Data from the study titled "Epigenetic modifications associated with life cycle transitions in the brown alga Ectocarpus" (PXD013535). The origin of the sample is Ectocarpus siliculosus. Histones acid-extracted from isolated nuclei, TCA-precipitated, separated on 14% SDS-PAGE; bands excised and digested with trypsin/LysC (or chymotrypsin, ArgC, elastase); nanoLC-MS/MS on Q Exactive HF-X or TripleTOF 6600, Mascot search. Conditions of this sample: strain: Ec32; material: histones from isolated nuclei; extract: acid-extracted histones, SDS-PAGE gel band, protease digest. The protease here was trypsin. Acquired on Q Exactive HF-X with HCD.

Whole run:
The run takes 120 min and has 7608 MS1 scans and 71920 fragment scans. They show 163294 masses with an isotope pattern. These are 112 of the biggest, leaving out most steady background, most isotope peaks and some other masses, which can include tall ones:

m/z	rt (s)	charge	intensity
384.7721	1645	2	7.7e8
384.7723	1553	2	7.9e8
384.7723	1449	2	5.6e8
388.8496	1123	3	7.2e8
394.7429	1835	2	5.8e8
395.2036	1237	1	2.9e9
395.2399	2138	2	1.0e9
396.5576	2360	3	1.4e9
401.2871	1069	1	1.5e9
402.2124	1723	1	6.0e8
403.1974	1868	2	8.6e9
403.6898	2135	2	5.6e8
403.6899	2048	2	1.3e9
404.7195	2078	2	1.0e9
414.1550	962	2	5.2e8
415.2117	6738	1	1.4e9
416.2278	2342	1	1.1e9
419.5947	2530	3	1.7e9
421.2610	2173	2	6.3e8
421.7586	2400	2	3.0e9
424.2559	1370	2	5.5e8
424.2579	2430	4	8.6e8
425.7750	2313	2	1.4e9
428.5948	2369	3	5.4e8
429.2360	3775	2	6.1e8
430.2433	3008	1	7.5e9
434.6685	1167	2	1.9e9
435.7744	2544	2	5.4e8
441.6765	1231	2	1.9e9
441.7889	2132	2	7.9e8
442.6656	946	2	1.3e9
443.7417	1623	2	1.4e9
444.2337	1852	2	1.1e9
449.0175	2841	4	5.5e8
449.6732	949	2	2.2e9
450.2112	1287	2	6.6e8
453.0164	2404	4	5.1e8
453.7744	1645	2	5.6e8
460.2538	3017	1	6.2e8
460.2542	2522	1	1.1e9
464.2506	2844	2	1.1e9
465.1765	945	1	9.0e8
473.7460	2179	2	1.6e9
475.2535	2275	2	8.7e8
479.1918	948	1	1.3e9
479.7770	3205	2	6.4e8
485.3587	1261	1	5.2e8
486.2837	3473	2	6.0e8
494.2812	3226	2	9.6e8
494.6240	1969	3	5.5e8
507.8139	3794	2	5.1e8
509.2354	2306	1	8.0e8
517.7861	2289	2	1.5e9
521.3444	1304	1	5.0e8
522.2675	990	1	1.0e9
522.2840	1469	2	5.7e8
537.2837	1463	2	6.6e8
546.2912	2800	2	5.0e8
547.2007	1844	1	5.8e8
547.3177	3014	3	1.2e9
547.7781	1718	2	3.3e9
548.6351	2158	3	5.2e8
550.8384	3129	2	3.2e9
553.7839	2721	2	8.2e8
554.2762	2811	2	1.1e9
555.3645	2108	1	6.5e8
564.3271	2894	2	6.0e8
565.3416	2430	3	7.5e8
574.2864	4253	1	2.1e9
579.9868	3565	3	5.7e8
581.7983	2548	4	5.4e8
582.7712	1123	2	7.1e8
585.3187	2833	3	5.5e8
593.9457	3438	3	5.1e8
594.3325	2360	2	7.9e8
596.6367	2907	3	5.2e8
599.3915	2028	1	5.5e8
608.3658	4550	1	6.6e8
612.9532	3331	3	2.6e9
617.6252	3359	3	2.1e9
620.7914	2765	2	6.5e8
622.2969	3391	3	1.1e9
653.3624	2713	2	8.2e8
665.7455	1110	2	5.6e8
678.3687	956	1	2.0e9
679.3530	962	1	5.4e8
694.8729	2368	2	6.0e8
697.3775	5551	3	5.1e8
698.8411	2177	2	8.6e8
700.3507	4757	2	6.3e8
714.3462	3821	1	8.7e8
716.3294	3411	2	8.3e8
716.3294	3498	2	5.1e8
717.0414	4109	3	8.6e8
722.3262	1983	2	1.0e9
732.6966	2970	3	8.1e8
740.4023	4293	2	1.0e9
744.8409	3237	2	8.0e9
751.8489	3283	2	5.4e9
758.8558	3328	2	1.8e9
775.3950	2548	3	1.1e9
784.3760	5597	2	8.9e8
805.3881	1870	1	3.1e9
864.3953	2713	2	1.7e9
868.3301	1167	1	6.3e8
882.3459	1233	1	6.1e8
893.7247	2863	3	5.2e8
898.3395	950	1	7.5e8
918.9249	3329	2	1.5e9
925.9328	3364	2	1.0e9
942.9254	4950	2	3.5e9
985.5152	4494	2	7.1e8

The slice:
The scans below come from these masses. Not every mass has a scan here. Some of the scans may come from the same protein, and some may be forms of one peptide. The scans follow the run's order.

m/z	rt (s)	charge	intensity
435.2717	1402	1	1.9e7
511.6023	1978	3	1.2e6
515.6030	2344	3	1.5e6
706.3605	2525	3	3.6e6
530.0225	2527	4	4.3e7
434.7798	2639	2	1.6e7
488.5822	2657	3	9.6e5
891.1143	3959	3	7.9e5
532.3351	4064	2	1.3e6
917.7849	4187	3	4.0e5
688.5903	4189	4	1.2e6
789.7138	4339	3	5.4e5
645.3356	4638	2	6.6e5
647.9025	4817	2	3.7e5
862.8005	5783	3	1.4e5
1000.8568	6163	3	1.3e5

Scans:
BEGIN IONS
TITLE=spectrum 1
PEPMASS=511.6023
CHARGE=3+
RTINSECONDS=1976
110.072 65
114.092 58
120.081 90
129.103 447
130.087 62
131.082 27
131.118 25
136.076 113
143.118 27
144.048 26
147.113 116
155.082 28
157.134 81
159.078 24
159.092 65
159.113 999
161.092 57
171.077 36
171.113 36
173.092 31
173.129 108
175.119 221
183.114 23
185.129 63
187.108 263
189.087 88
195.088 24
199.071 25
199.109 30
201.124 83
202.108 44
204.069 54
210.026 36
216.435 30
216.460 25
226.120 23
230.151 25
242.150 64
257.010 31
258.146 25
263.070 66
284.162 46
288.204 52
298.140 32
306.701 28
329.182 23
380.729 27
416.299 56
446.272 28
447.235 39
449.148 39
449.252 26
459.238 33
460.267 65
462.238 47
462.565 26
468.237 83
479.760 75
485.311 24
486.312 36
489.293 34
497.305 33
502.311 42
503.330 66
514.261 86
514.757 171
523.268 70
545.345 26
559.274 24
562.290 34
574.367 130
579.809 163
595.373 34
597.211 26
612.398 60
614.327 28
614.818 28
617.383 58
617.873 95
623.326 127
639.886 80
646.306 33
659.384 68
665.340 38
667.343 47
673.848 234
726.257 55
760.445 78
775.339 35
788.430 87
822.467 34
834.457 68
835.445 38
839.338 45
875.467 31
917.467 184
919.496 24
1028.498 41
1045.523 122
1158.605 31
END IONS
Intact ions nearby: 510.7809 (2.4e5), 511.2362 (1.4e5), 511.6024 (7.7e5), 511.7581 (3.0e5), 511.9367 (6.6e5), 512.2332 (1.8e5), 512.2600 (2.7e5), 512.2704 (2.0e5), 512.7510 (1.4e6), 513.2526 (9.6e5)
Proposed sequence: SVTSLQEENEKLR
Estimated confidence: 0.99
Also possible: -
Source protein: Aureochrome 3 (AUR3, D8LT99)
Fragment assignments: a2 = 159.113, internal TS-CO = 161.092, internal TS-H2O = 171.077, internal VT-CO = 173.129, y1 = 175.119, internal VT-H2O = 183.114, b2 = 187.108, internal TS = 189.087, internal VT = 201.124, internal EK-CO = 230.151, internal LQ = 242.150, internal EK = 258.146, y2 = 288.204, internal SLQ = 329.182, y3 = 416.299, y7++ = 459.238, y8-H2O++ = 514.261, y8-NH3++ = 514.757, y8++ = 523.268, y4 = 545.345, y9++ = 579.809, y10-H2O++ = 614.327, y10-NH3++ = 614.818, y10++ = 623.326, y5 = 659.384, y11-NH3++ = 665.340, y11++ = 673.848, y6 = 788.430, y7 = 917.467, y8-NH3 = 1028.498, y8 = 1045.523, y9 = 1158.605

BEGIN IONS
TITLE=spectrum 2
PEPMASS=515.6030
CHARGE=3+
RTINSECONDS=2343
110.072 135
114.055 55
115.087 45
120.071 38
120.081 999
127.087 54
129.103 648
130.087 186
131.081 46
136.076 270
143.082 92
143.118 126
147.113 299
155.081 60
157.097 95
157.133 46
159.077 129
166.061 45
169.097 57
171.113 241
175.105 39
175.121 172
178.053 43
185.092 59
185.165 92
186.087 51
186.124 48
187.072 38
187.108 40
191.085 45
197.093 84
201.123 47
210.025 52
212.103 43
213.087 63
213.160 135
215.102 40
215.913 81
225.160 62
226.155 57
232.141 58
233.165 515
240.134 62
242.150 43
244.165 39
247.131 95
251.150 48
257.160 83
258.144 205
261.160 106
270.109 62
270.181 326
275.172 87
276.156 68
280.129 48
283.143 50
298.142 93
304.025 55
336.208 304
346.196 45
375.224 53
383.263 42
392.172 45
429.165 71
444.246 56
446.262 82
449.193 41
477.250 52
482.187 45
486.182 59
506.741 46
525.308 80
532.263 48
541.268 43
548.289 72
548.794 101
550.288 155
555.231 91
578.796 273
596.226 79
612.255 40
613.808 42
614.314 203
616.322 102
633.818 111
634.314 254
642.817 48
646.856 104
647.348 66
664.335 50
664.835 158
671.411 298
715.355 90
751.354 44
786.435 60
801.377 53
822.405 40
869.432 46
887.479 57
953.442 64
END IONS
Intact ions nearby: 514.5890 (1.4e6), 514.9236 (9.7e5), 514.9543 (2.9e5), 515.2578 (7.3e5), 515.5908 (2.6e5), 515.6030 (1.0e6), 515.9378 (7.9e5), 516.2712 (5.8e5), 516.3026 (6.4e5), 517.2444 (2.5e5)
Proposed sequence: FLQGPDTDPKAVEK
Estimated confidence: 0.99
Also possible: -
Source protein: Aureochrome 3 (AUR3, D8LT99)
Fragment assignments: immonium F = 120.081, y1-H2O = 129.103, y1-NH3 = 130.087, y1 = 147.113, a2 = 233.165, y2-H2O = 258.144, b2 = 261.160, internal GPD = 270.109, y2 = 276.156, y6++ = 336.208, y3 = 375.224, internal PDTD = 429.165, y8++ = 444.246, y4 = 446.262, internal PKAVE = 525.308, b10-H2O++ = 541.268, y10++ = 550.288, y11++ = 578.796, y12-H2O++ = 633.818, y12-NH3++ = 634.314, y12++ = 642.817, y6 = 671.411, y7 = 786.435, y8 = 887.479, b9-H2O = 953.442

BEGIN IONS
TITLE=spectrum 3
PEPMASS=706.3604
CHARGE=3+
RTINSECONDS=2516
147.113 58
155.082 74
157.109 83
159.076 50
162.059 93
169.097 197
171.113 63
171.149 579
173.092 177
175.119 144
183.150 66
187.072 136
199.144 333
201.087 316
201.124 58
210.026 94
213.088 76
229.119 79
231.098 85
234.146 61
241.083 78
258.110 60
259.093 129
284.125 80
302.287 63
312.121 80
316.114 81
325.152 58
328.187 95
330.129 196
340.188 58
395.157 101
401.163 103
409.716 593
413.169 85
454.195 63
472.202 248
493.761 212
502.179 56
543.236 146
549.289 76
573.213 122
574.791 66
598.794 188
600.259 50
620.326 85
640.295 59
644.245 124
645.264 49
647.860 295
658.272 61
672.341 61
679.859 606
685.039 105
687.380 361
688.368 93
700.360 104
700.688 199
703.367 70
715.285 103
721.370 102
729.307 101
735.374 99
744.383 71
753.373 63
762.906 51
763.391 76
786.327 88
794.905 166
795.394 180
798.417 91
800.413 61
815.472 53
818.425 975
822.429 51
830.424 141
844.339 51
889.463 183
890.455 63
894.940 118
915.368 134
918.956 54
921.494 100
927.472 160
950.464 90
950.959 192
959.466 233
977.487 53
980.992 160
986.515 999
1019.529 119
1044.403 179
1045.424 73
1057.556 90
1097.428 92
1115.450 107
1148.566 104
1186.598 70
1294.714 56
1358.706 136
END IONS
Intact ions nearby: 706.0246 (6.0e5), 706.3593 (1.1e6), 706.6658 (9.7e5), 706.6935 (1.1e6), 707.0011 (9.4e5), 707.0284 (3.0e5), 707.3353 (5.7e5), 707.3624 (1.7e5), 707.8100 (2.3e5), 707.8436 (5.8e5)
Proposed sequence: VVEEATEPIEGM(ox)KPGTSGLR with an M+1 precursor
Estimated confidence: 0.99
Also possible: -
Source protein: Adenylate kinase (ADK, D7FQE8)
Fragment assignments: y1-H2O = 157.109, a2 = 171.149, y1 = 175.119, b2 = 199.144, internal EEA-H2O = 312.121, b3 = 328.187, internal EEA = 330.129, internal EPI = 340.188, y11++ = 574.791, y13-CH4SO++ = 647.860, internal PIEGM(ox)K = 672.341, y13++ = 679.859, y7 = 687.380, y14-H2O++ = 735.374, y14++ = 744.383, y15-CH4SO++ = 762.906, y15++ = 794.905, y8 = 815.472, y16++ = 830.424, y17++ = 894.940, y18-CH4SO++ = 927.472, y18-H2O++ = 950.464, y18-NH3++ = 950.959, y18++ = 959.466, y10 = 1019.529, y11 = 1148.566, y13-CH4SO = 1294.714, y13 = 1358.706

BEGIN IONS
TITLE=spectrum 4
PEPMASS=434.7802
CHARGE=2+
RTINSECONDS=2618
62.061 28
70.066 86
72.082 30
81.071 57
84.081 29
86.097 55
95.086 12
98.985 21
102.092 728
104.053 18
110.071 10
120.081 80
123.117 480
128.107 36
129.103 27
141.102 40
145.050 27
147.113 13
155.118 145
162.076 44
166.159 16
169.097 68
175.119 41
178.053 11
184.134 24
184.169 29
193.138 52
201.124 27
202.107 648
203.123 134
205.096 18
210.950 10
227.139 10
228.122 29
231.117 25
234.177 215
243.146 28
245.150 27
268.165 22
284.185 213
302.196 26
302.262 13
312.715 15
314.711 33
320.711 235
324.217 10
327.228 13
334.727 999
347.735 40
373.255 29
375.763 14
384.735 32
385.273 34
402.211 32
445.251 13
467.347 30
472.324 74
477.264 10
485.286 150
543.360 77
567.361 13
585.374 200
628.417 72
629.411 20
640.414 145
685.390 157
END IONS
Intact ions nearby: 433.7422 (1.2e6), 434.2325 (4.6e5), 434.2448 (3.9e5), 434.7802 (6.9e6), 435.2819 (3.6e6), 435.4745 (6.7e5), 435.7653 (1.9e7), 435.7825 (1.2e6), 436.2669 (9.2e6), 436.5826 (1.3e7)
Proposed sequence: not identified

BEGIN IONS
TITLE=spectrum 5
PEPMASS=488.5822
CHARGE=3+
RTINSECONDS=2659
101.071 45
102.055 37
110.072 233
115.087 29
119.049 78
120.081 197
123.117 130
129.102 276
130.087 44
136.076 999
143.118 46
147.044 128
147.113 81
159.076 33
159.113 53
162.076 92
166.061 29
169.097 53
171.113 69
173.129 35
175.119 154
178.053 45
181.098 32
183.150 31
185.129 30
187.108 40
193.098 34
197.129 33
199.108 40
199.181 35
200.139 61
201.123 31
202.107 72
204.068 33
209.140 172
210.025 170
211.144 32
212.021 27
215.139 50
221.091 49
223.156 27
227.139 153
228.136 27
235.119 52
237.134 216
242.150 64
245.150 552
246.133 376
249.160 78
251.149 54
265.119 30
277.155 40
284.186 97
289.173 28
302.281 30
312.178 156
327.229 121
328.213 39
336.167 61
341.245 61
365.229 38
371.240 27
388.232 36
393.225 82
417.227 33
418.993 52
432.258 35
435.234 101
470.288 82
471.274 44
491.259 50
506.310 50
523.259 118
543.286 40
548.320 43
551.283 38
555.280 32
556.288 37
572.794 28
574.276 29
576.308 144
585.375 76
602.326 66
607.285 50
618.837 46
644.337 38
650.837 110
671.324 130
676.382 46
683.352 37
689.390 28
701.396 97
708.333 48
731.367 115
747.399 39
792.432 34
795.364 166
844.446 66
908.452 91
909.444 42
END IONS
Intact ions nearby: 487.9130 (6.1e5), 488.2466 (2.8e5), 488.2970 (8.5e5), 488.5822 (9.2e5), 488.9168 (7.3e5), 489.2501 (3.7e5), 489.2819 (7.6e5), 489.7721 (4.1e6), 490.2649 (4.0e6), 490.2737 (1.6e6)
Proposed sequence: YGVVHLSTGDM(ox)LR
Estimated confidence: 0.99
Also possible: -
Source protein: Adenylate kinase (ADK, D7FQE8)
Fragment assignments: immonium H = 110.072, immonium Y = 136.076, y1 = 175.119, a2 = 193.098, b2 = 221.091, y3-CH4SO = 371.240, internal GVVH = 393.225, y3-H2O = 417.227, y3 = 435.234, y9-CH4SO++ = 491.259, y9++ = 523.259, y5-CH4SO = 543.286, b5 = 556.288, y10++ = 572.794, y5 = 607.285, y12-CH4SO++ = 618.837, y6-CH4SO = 644.337, y12++ = 650.837, y6 = 708.333, y7-CH4SO = 731.367, y7 = 795.364, y8-CH4SO = 844.446, y8 = 908.452
Probable co-eluting peptide: AGIPHTVPLSTVNR (3+, m/z 487.94): b3 = 242.150, y3 = 388.232, y5 = 576.308, b7 = 676.382, y6 = 689.390

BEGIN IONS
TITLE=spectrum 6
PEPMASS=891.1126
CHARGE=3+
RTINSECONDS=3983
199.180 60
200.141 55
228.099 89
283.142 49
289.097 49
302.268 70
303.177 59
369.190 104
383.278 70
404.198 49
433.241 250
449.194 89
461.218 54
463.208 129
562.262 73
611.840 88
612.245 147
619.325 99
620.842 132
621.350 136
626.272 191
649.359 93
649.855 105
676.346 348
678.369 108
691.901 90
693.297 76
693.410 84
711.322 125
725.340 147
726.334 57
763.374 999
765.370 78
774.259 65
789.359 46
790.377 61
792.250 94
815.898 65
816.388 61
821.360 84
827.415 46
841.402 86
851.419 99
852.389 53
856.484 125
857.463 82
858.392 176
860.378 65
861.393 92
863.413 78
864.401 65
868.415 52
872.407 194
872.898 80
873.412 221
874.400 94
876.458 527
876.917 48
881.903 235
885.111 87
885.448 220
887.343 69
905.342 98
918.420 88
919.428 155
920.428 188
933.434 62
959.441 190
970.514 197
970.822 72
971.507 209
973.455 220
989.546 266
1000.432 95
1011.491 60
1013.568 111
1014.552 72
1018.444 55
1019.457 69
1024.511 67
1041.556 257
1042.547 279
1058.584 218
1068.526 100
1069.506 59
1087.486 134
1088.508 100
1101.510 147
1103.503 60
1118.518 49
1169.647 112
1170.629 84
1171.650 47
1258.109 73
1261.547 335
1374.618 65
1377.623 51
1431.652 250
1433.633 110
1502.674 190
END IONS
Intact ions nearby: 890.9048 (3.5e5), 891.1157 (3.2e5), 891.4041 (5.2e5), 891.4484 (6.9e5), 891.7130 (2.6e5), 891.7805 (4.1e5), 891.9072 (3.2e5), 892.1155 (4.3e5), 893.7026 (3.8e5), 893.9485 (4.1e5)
Proposed sequence: unidentified

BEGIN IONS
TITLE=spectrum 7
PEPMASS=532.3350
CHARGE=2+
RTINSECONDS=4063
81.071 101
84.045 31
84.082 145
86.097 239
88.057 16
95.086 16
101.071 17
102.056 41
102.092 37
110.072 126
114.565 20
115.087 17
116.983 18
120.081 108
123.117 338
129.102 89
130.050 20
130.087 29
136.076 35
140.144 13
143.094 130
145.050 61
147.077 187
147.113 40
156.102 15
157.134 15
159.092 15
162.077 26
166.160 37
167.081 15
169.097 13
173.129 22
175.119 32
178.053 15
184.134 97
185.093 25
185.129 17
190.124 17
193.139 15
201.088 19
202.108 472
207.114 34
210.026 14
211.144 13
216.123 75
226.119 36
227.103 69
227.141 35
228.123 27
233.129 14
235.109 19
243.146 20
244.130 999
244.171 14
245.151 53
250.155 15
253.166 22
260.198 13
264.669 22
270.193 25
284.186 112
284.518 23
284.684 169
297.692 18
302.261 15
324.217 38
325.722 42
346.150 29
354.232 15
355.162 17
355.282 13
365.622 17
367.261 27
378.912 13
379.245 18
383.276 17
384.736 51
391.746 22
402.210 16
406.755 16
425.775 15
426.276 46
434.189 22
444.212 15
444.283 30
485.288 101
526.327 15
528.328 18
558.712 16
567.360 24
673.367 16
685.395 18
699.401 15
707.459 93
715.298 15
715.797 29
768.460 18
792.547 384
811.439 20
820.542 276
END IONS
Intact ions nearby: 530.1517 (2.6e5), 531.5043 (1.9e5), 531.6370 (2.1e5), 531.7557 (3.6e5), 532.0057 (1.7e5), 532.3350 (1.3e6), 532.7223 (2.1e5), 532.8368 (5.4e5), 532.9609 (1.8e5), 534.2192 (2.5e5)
Proposed sequence: LRIPLGGLPQ
Estimated confidence: 0.99
Also possible: -
Source protein: Ribulose-1,5-bisphosphate carboxylase/oxygenase small subunit N-methyltransferase I (Esi_0159_0007, D7FLC0)
Fragment assignments: immonium Q-NH3 = 84.045, immonium L/I = 86.097, immonium Q = 101.071, y1-NH3 = 130.050, y1 = 147.077, y2-H2O = 226.119, y2-NH3 = 227.103, y2 = 244.130, b2-NH3 = 253.166, b2 = 270.193, b6++ = 325.722, b7++ = 354.232, a3 = 355.282, b3 = 383.276, b7 = 707.459, a8 = 792.547, b8 = 820.542

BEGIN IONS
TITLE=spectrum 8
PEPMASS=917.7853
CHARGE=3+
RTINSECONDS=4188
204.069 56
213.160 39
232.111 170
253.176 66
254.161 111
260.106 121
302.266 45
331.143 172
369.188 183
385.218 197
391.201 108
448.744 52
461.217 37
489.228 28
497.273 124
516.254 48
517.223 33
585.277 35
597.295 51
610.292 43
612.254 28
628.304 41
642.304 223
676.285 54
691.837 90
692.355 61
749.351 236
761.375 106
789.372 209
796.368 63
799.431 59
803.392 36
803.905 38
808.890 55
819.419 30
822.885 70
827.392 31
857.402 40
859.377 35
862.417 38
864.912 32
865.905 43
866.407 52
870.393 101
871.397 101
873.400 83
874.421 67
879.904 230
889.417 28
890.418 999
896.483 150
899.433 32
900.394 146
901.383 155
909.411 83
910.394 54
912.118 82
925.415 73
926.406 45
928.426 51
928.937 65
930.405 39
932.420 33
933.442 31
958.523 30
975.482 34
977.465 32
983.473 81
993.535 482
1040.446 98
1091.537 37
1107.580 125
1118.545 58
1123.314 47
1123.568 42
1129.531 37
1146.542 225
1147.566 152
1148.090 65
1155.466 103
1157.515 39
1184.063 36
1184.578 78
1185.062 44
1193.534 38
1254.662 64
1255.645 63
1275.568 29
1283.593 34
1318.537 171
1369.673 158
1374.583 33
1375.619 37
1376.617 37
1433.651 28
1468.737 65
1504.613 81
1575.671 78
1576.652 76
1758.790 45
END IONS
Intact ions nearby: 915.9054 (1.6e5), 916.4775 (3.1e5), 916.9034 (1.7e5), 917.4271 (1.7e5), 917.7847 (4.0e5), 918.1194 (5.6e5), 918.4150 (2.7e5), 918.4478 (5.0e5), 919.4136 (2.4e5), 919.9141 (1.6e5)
Proposed sequence: RLDPDTGDIYHVDFNPPPAEIVDR
Estimated confidence: 0.99
Also possible: -
Source protein: Adenylate kinase (ADK, D7FQE8)
Fragment assignments: b3 = 385.218, y8++ = 448.744, y9++ = 497.273, b5 = 597.295, b11++ = 642.304, b12++ = 691.837, b13++ = 749.351, y7 = 799.431, b14++ = 822.885, b8 = 870.393, b15-NH3++ = 871.397, b15++ = 879.904, y8 = 896.483, b16++ = 928.426, b9 = 983.473, y9 = 993.535, y10 = 1107.580, a10 = 1118.545, b10 = 1146.542, y21++ = 1184.063, b11 = 1283.593, y12 = 1369.673, y13 = 1468.737, b15 = 1758.790

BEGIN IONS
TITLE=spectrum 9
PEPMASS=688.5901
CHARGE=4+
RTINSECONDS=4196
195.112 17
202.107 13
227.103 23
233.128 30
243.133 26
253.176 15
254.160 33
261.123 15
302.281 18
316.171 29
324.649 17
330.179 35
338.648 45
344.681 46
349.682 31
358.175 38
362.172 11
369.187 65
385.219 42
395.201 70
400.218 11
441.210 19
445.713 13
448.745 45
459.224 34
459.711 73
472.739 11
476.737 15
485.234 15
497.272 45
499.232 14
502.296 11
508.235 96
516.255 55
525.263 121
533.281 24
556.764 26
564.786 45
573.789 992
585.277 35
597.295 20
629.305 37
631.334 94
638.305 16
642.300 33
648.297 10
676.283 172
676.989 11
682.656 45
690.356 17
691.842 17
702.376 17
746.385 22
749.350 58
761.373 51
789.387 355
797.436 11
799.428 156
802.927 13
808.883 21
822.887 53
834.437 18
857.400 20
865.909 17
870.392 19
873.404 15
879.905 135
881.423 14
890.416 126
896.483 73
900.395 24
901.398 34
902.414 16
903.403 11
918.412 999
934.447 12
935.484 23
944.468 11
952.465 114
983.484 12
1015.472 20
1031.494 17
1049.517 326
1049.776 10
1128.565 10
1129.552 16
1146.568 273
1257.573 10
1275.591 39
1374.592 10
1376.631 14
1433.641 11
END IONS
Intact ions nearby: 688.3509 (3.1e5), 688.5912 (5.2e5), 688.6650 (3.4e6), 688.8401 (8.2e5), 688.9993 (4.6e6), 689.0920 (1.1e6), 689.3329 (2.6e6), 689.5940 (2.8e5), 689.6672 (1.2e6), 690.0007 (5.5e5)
The same neutral mass as scan 8, in a different charge state and at about the same time. Recurring here: scan 8's b12++, b13++, b14++, b15++, y7, y8, y8++ and y9++.
Proposed sequence: RLDPDTGDIYHVDFNPPPAEIVDR
Estimated confidence: 0.99
Also possible: -
Source protein: Adenylate kinase (ADK, D7FQE8)
Fragment assignments: y3++ = 195.112, b4-NH3++ = 233.128, y5++ = 316.171, b6++ = 349.682, b7-H2O++ = 369.187, b3 = 385.219, y7++ = 400.218, y8++ = 448.745, y9++ = 497.272, y4 = 502.296, b5 = 597.295, y5 = 631.334, b11++ = 642.300, b12++ = 691.842, y6 = 702.376, b13++ = 749.350, y7 = 799.428, b14++ = 822.887, b8 = 870.392, b15++ = 879.905, y8 = 896.483, b9 = 983.484

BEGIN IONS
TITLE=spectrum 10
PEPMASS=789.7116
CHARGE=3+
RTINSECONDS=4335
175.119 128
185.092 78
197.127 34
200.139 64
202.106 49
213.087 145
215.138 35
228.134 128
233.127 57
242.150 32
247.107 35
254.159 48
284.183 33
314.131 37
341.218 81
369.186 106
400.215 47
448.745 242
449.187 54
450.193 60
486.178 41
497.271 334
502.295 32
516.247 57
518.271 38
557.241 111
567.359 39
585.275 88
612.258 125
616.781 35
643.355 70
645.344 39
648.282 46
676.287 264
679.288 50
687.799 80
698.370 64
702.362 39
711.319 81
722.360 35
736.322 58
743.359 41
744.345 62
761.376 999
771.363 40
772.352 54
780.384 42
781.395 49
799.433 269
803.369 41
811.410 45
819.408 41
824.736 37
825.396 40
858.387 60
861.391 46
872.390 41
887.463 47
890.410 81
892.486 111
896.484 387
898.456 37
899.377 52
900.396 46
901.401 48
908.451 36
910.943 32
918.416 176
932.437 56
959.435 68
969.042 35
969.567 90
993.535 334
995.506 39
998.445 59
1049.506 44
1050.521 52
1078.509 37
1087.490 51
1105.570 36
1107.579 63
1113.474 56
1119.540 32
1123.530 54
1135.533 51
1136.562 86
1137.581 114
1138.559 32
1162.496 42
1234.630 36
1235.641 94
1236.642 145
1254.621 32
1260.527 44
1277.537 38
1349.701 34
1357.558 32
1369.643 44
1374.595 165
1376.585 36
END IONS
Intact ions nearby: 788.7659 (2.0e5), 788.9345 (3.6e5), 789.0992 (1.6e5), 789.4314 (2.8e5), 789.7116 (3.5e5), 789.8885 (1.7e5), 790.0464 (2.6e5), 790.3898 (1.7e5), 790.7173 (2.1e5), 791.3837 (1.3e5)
Against scan 9, this peptide measures about 384.22 Da lighter. Recurring here: that scan's y4, y6, y7, y7++, y8, y8++ and y9++. Moved by the same mass, divided by the ion's charge: that scan's b8 to 486.178 (b5 here), b11++ to 450.193 (b8++ here), b13++ to 557.241 (b10++ here), b15++ to 687.799 (b12++ here).
Proposed sequence: PDTGDIYHVDFNPPPAEIVDR
Estimated confidence: 0.99
Also possible: -
Source protein: Adenylate kinase (ADK, D7FQE8)
Fragment assignments: y1 = 175.119, a2 = 185.092, b2 = 213.087, b3 = 314.131, y7++ = 400.215, y8++ = 448.745, b8++ = 450.193, b5 = 486.178, y9++ = 497.271, y4 = 502.295, b10++ = 557.241, b12-NH3++ = 679.288, b12++ = 687.799, y6 = 702.362, b13++ = 736.322, y7 = 799.433, y8 = 896.484, b8 = 899.377, y9 = 993.535, b9 = 998.445, y10 = 1107.579, b10 = 1113.474, y20++ = 1135.533, y11-H2O = 1236.642, y11 = 1254.621, b11 = 1260.527, b12-NH3 = 1357.558, y12 = 1369.643, b12 = 1374.595

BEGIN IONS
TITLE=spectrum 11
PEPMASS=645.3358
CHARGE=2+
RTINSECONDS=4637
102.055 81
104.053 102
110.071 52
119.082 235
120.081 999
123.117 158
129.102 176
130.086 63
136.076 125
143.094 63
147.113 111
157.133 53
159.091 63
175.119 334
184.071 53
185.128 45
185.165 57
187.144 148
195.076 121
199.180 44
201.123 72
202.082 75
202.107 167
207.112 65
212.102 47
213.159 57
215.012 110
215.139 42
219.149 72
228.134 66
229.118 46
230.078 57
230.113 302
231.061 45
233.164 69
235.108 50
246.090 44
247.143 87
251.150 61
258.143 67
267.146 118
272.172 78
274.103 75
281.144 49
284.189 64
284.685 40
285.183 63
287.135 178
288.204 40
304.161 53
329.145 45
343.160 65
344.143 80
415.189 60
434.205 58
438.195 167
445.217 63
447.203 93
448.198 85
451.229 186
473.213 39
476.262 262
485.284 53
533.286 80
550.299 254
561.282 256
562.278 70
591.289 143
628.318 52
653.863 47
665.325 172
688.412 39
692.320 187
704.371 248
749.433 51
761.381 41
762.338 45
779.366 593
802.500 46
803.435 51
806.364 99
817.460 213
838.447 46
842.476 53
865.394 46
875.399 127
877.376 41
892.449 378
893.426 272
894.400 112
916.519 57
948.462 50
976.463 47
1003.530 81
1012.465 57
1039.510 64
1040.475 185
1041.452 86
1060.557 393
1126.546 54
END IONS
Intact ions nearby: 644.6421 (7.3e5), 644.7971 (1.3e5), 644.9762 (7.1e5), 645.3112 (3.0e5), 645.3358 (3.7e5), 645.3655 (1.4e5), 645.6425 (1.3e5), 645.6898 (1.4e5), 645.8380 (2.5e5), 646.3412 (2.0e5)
Proposed sequence: TQGWLLDGFPR
Estimated confidence: 0.99
Also possible: -
Source protein: Adenylate kinase (ADK, D7FQE8)
Fragment assignments: immonium F = 120.081, immonium W = 159.091, y1 = 175.119, b2-H2O = 212.102, b2 = 230.113, y2 = 272.172, b3 = 287.135, a4 = 445.217, b4 = 473.213, y4 = 476.262, y5 = 591.289, y6 = 704.371, y7 = 817.460, y8 = 1003.530, y9 = 1060.557
Probable co-eluting peptide: RGM(ox)SIMNSFINDVFER (3+, m/z 644.64): y2 = 304.161, b4 = 448.198, y3 = 451.229, y4 = 550.299, b5 = 561.282, y5 = 665.325, b6 = 692.320, y6 = 779.366, b7 = 806.364, y7 = 892.449, y9 = 1126.546

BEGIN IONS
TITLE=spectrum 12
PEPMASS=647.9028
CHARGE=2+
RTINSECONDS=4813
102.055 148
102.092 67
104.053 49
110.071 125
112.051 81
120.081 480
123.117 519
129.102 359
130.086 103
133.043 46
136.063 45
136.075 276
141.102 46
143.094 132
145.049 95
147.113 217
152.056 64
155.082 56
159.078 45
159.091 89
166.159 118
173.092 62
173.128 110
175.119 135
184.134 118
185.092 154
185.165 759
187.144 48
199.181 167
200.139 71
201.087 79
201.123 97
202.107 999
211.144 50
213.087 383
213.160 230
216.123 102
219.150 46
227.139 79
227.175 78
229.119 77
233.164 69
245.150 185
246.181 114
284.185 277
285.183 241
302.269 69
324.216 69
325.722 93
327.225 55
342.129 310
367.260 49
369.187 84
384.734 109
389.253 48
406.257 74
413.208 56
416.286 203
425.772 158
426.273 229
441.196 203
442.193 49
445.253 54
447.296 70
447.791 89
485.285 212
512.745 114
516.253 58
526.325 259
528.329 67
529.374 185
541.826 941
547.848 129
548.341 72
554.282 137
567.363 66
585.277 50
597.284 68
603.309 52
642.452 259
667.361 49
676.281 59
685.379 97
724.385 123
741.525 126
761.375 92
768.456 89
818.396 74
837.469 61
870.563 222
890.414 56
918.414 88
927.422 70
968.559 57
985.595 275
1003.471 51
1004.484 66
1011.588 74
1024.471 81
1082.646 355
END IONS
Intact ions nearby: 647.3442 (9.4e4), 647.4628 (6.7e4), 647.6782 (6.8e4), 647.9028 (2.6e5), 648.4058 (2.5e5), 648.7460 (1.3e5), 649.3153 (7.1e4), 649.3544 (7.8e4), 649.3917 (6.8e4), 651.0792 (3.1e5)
Proposed sequence: LVPDEVIIGIVK
Estimated confidence: 0.99
Also possible: -
Source protein: Adenylate kinase (ADK, D7FQE8)
Fragment assignments: immonium E = 102.055, y1-H2O = 129.102, y1-NH3 = 130.086, y1 = 147.113, a2 = 185.165, b2 = 213.160, y2 = 246.181, internal PDE = 342.129, y4 = 416.286, internal VPDE = 441.196, y5 = 529.374, y10++ = 541.826, b5 = 554.282, y6 = 642.452, internal PDEVII = 667.361, y7 = 741.525, y8 = 870.563, y9-NH3 = 968.559, y9 = 985.595, y10 = 1082.646

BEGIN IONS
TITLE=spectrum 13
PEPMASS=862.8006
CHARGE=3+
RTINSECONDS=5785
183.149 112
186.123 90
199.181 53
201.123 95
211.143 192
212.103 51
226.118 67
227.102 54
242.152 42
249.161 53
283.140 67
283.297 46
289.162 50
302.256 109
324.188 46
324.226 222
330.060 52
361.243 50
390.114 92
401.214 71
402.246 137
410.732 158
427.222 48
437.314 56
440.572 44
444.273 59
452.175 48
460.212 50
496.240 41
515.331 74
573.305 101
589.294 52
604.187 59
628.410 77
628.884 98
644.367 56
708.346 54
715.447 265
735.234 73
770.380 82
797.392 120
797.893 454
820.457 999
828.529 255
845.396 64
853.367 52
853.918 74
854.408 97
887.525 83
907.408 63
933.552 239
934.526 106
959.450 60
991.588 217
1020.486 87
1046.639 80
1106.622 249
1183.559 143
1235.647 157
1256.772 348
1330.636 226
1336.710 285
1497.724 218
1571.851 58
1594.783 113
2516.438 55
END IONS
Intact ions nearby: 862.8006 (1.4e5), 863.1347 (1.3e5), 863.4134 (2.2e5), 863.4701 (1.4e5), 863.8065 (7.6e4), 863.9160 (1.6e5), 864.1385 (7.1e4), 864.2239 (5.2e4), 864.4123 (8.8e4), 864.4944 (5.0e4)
Proposed sequence: IKTYDVDNAYFPLLIPQSFLTK
Estimated confidence: 0.90
Also possible: -
Source protein: Prolyl-tRNA synthetase (Esi_0274_0019, D7FUP3)
Fragment assignments: internal PLL = 324.226, y3 = 361.243, y7++ = 410.732, internal PLLI = 437.314, internal PQSFL = 573.305, y11++ = 628.884, y7 = 820.457, y8 = 933.552, b9 = 1020.486, y9 = 1046.639, b10 = 1183.559, y11 = 1256.772, b11 = 1330.636

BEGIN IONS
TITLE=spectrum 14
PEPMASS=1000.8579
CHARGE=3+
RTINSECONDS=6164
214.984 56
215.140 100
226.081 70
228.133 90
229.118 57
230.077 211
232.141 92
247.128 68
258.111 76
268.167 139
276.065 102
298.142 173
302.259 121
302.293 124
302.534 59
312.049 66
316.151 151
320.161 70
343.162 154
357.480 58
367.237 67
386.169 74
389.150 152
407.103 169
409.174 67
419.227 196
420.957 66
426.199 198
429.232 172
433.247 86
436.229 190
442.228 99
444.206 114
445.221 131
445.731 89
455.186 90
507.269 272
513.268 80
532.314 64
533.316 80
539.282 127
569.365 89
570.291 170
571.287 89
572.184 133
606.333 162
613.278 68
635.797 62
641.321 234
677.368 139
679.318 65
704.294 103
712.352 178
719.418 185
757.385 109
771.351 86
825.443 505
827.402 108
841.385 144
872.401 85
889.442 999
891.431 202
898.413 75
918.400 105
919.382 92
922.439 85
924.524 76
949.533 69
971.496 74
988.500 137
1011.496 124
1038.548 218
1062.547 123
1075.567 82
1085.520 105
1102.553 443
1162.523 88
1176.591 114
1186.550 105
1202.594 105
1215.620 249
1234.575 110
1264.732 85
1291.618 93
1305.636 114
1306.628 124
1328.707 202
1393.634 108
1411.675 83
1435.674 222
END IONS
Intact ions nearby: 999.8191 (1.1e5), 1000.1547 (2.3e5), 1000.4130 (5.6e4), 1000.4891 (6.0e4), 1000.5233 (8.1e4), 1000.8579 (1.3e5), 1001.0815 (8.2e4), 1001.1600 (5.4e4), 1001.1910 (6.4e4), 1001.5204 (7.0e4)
Proposed sequence: AQADALAAEGIQANSFLLLNVPDEM(ox)LIR with an M+1 precursor
Estimated confidence: 0.90
Also possible: -
Source protein: Adenylate kinase (ADK, D7FQE8)
Fragment assignments: b4 = 386.169, y7-H2O++ = 436.229, y7++ = 445.221, b6 = 570.291, b7 = 641.321, y5 = 677.368, b8 = 712.352, y7-CH4SO = 825.443, b9 = 841.385, y7-NH3 = 872.401, y7 = 889.442, b10 = 898.413, y8-NH3 = 971.496, y8 = 988.500, b11 = 1011.496, y9-CH4SO = 1038.548, y9-NH3 = 1085.520, y9 = 1102.553, y10 = 1215.620, b14-H2O = 1306.628, y11 = 1328.707, b15-H2O = 1393.634, b15 = 1411.675

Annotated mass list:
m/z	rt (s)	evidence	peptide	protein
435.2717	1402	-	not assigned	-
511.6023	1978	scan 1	SVTSLQEENEKLR	AUR3
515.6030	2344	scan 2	FLQGPDTDPKAVEK	AUR3
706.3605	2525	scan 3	VVEEATEPIEGM(ox)KPGTSGLR with an M+1 precursor	ADK
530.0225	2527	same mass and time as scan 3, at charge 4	VVEEATEPIEGM(ox)KPGTSGLR with an M+1 precursor	ADK
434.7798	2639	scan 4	not assigned	-
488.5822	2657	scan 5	YGVVHLSTGDM(ox)LR	ADK
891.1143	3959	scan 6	not assigned	-
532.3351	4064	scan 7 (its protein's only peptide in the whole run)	LRIPLGGLPQ	Ribulose-1,5-bisphosphate carboxylase/oxygenase small subunit N-methyltransferase I (D7FLC0) (rests on one peptide)
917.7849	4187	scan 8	RLDPDTGDIYHVDFNPPPAEIVDR	ADK
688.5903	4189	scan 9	RLDPDTGDIYHVDFNPPPAEIVDR	ADK
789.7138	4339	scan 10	PDTGDIYHVDFNPPPAEIVDR	ADK
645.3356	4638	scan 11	TQGWLLDGFPR	ADK
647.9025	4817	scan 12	LVPDEVIIGIVK	ADK
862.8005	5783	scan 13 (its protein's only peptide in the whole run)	IKTYDVDNAYFPLLIPQSFLTK	Prolyl-tRNA synthetase (D7FUP3) (rests on one peptide)
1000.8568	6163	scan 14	AQADALAAEGIQANSFLLLNVPDEM(ox)LIR with an M+1 precursor	ADK

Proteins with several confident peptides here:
- Scans 1 and 2: 2 peptides of Aureochrome 3 (AUR3, D8LT99). These scans cover residues 69-81 and 173-186 of its 275 residues.
- Scans 3, 5, 8, 9, 10, 11, 12 and 14: 7 peptides of Adenylate kinase (ADK, D7FQE8). These scans cover residues 142-154, 176-187, 197-207, 210-237, 243-266 and 339-358 of its 381 residues.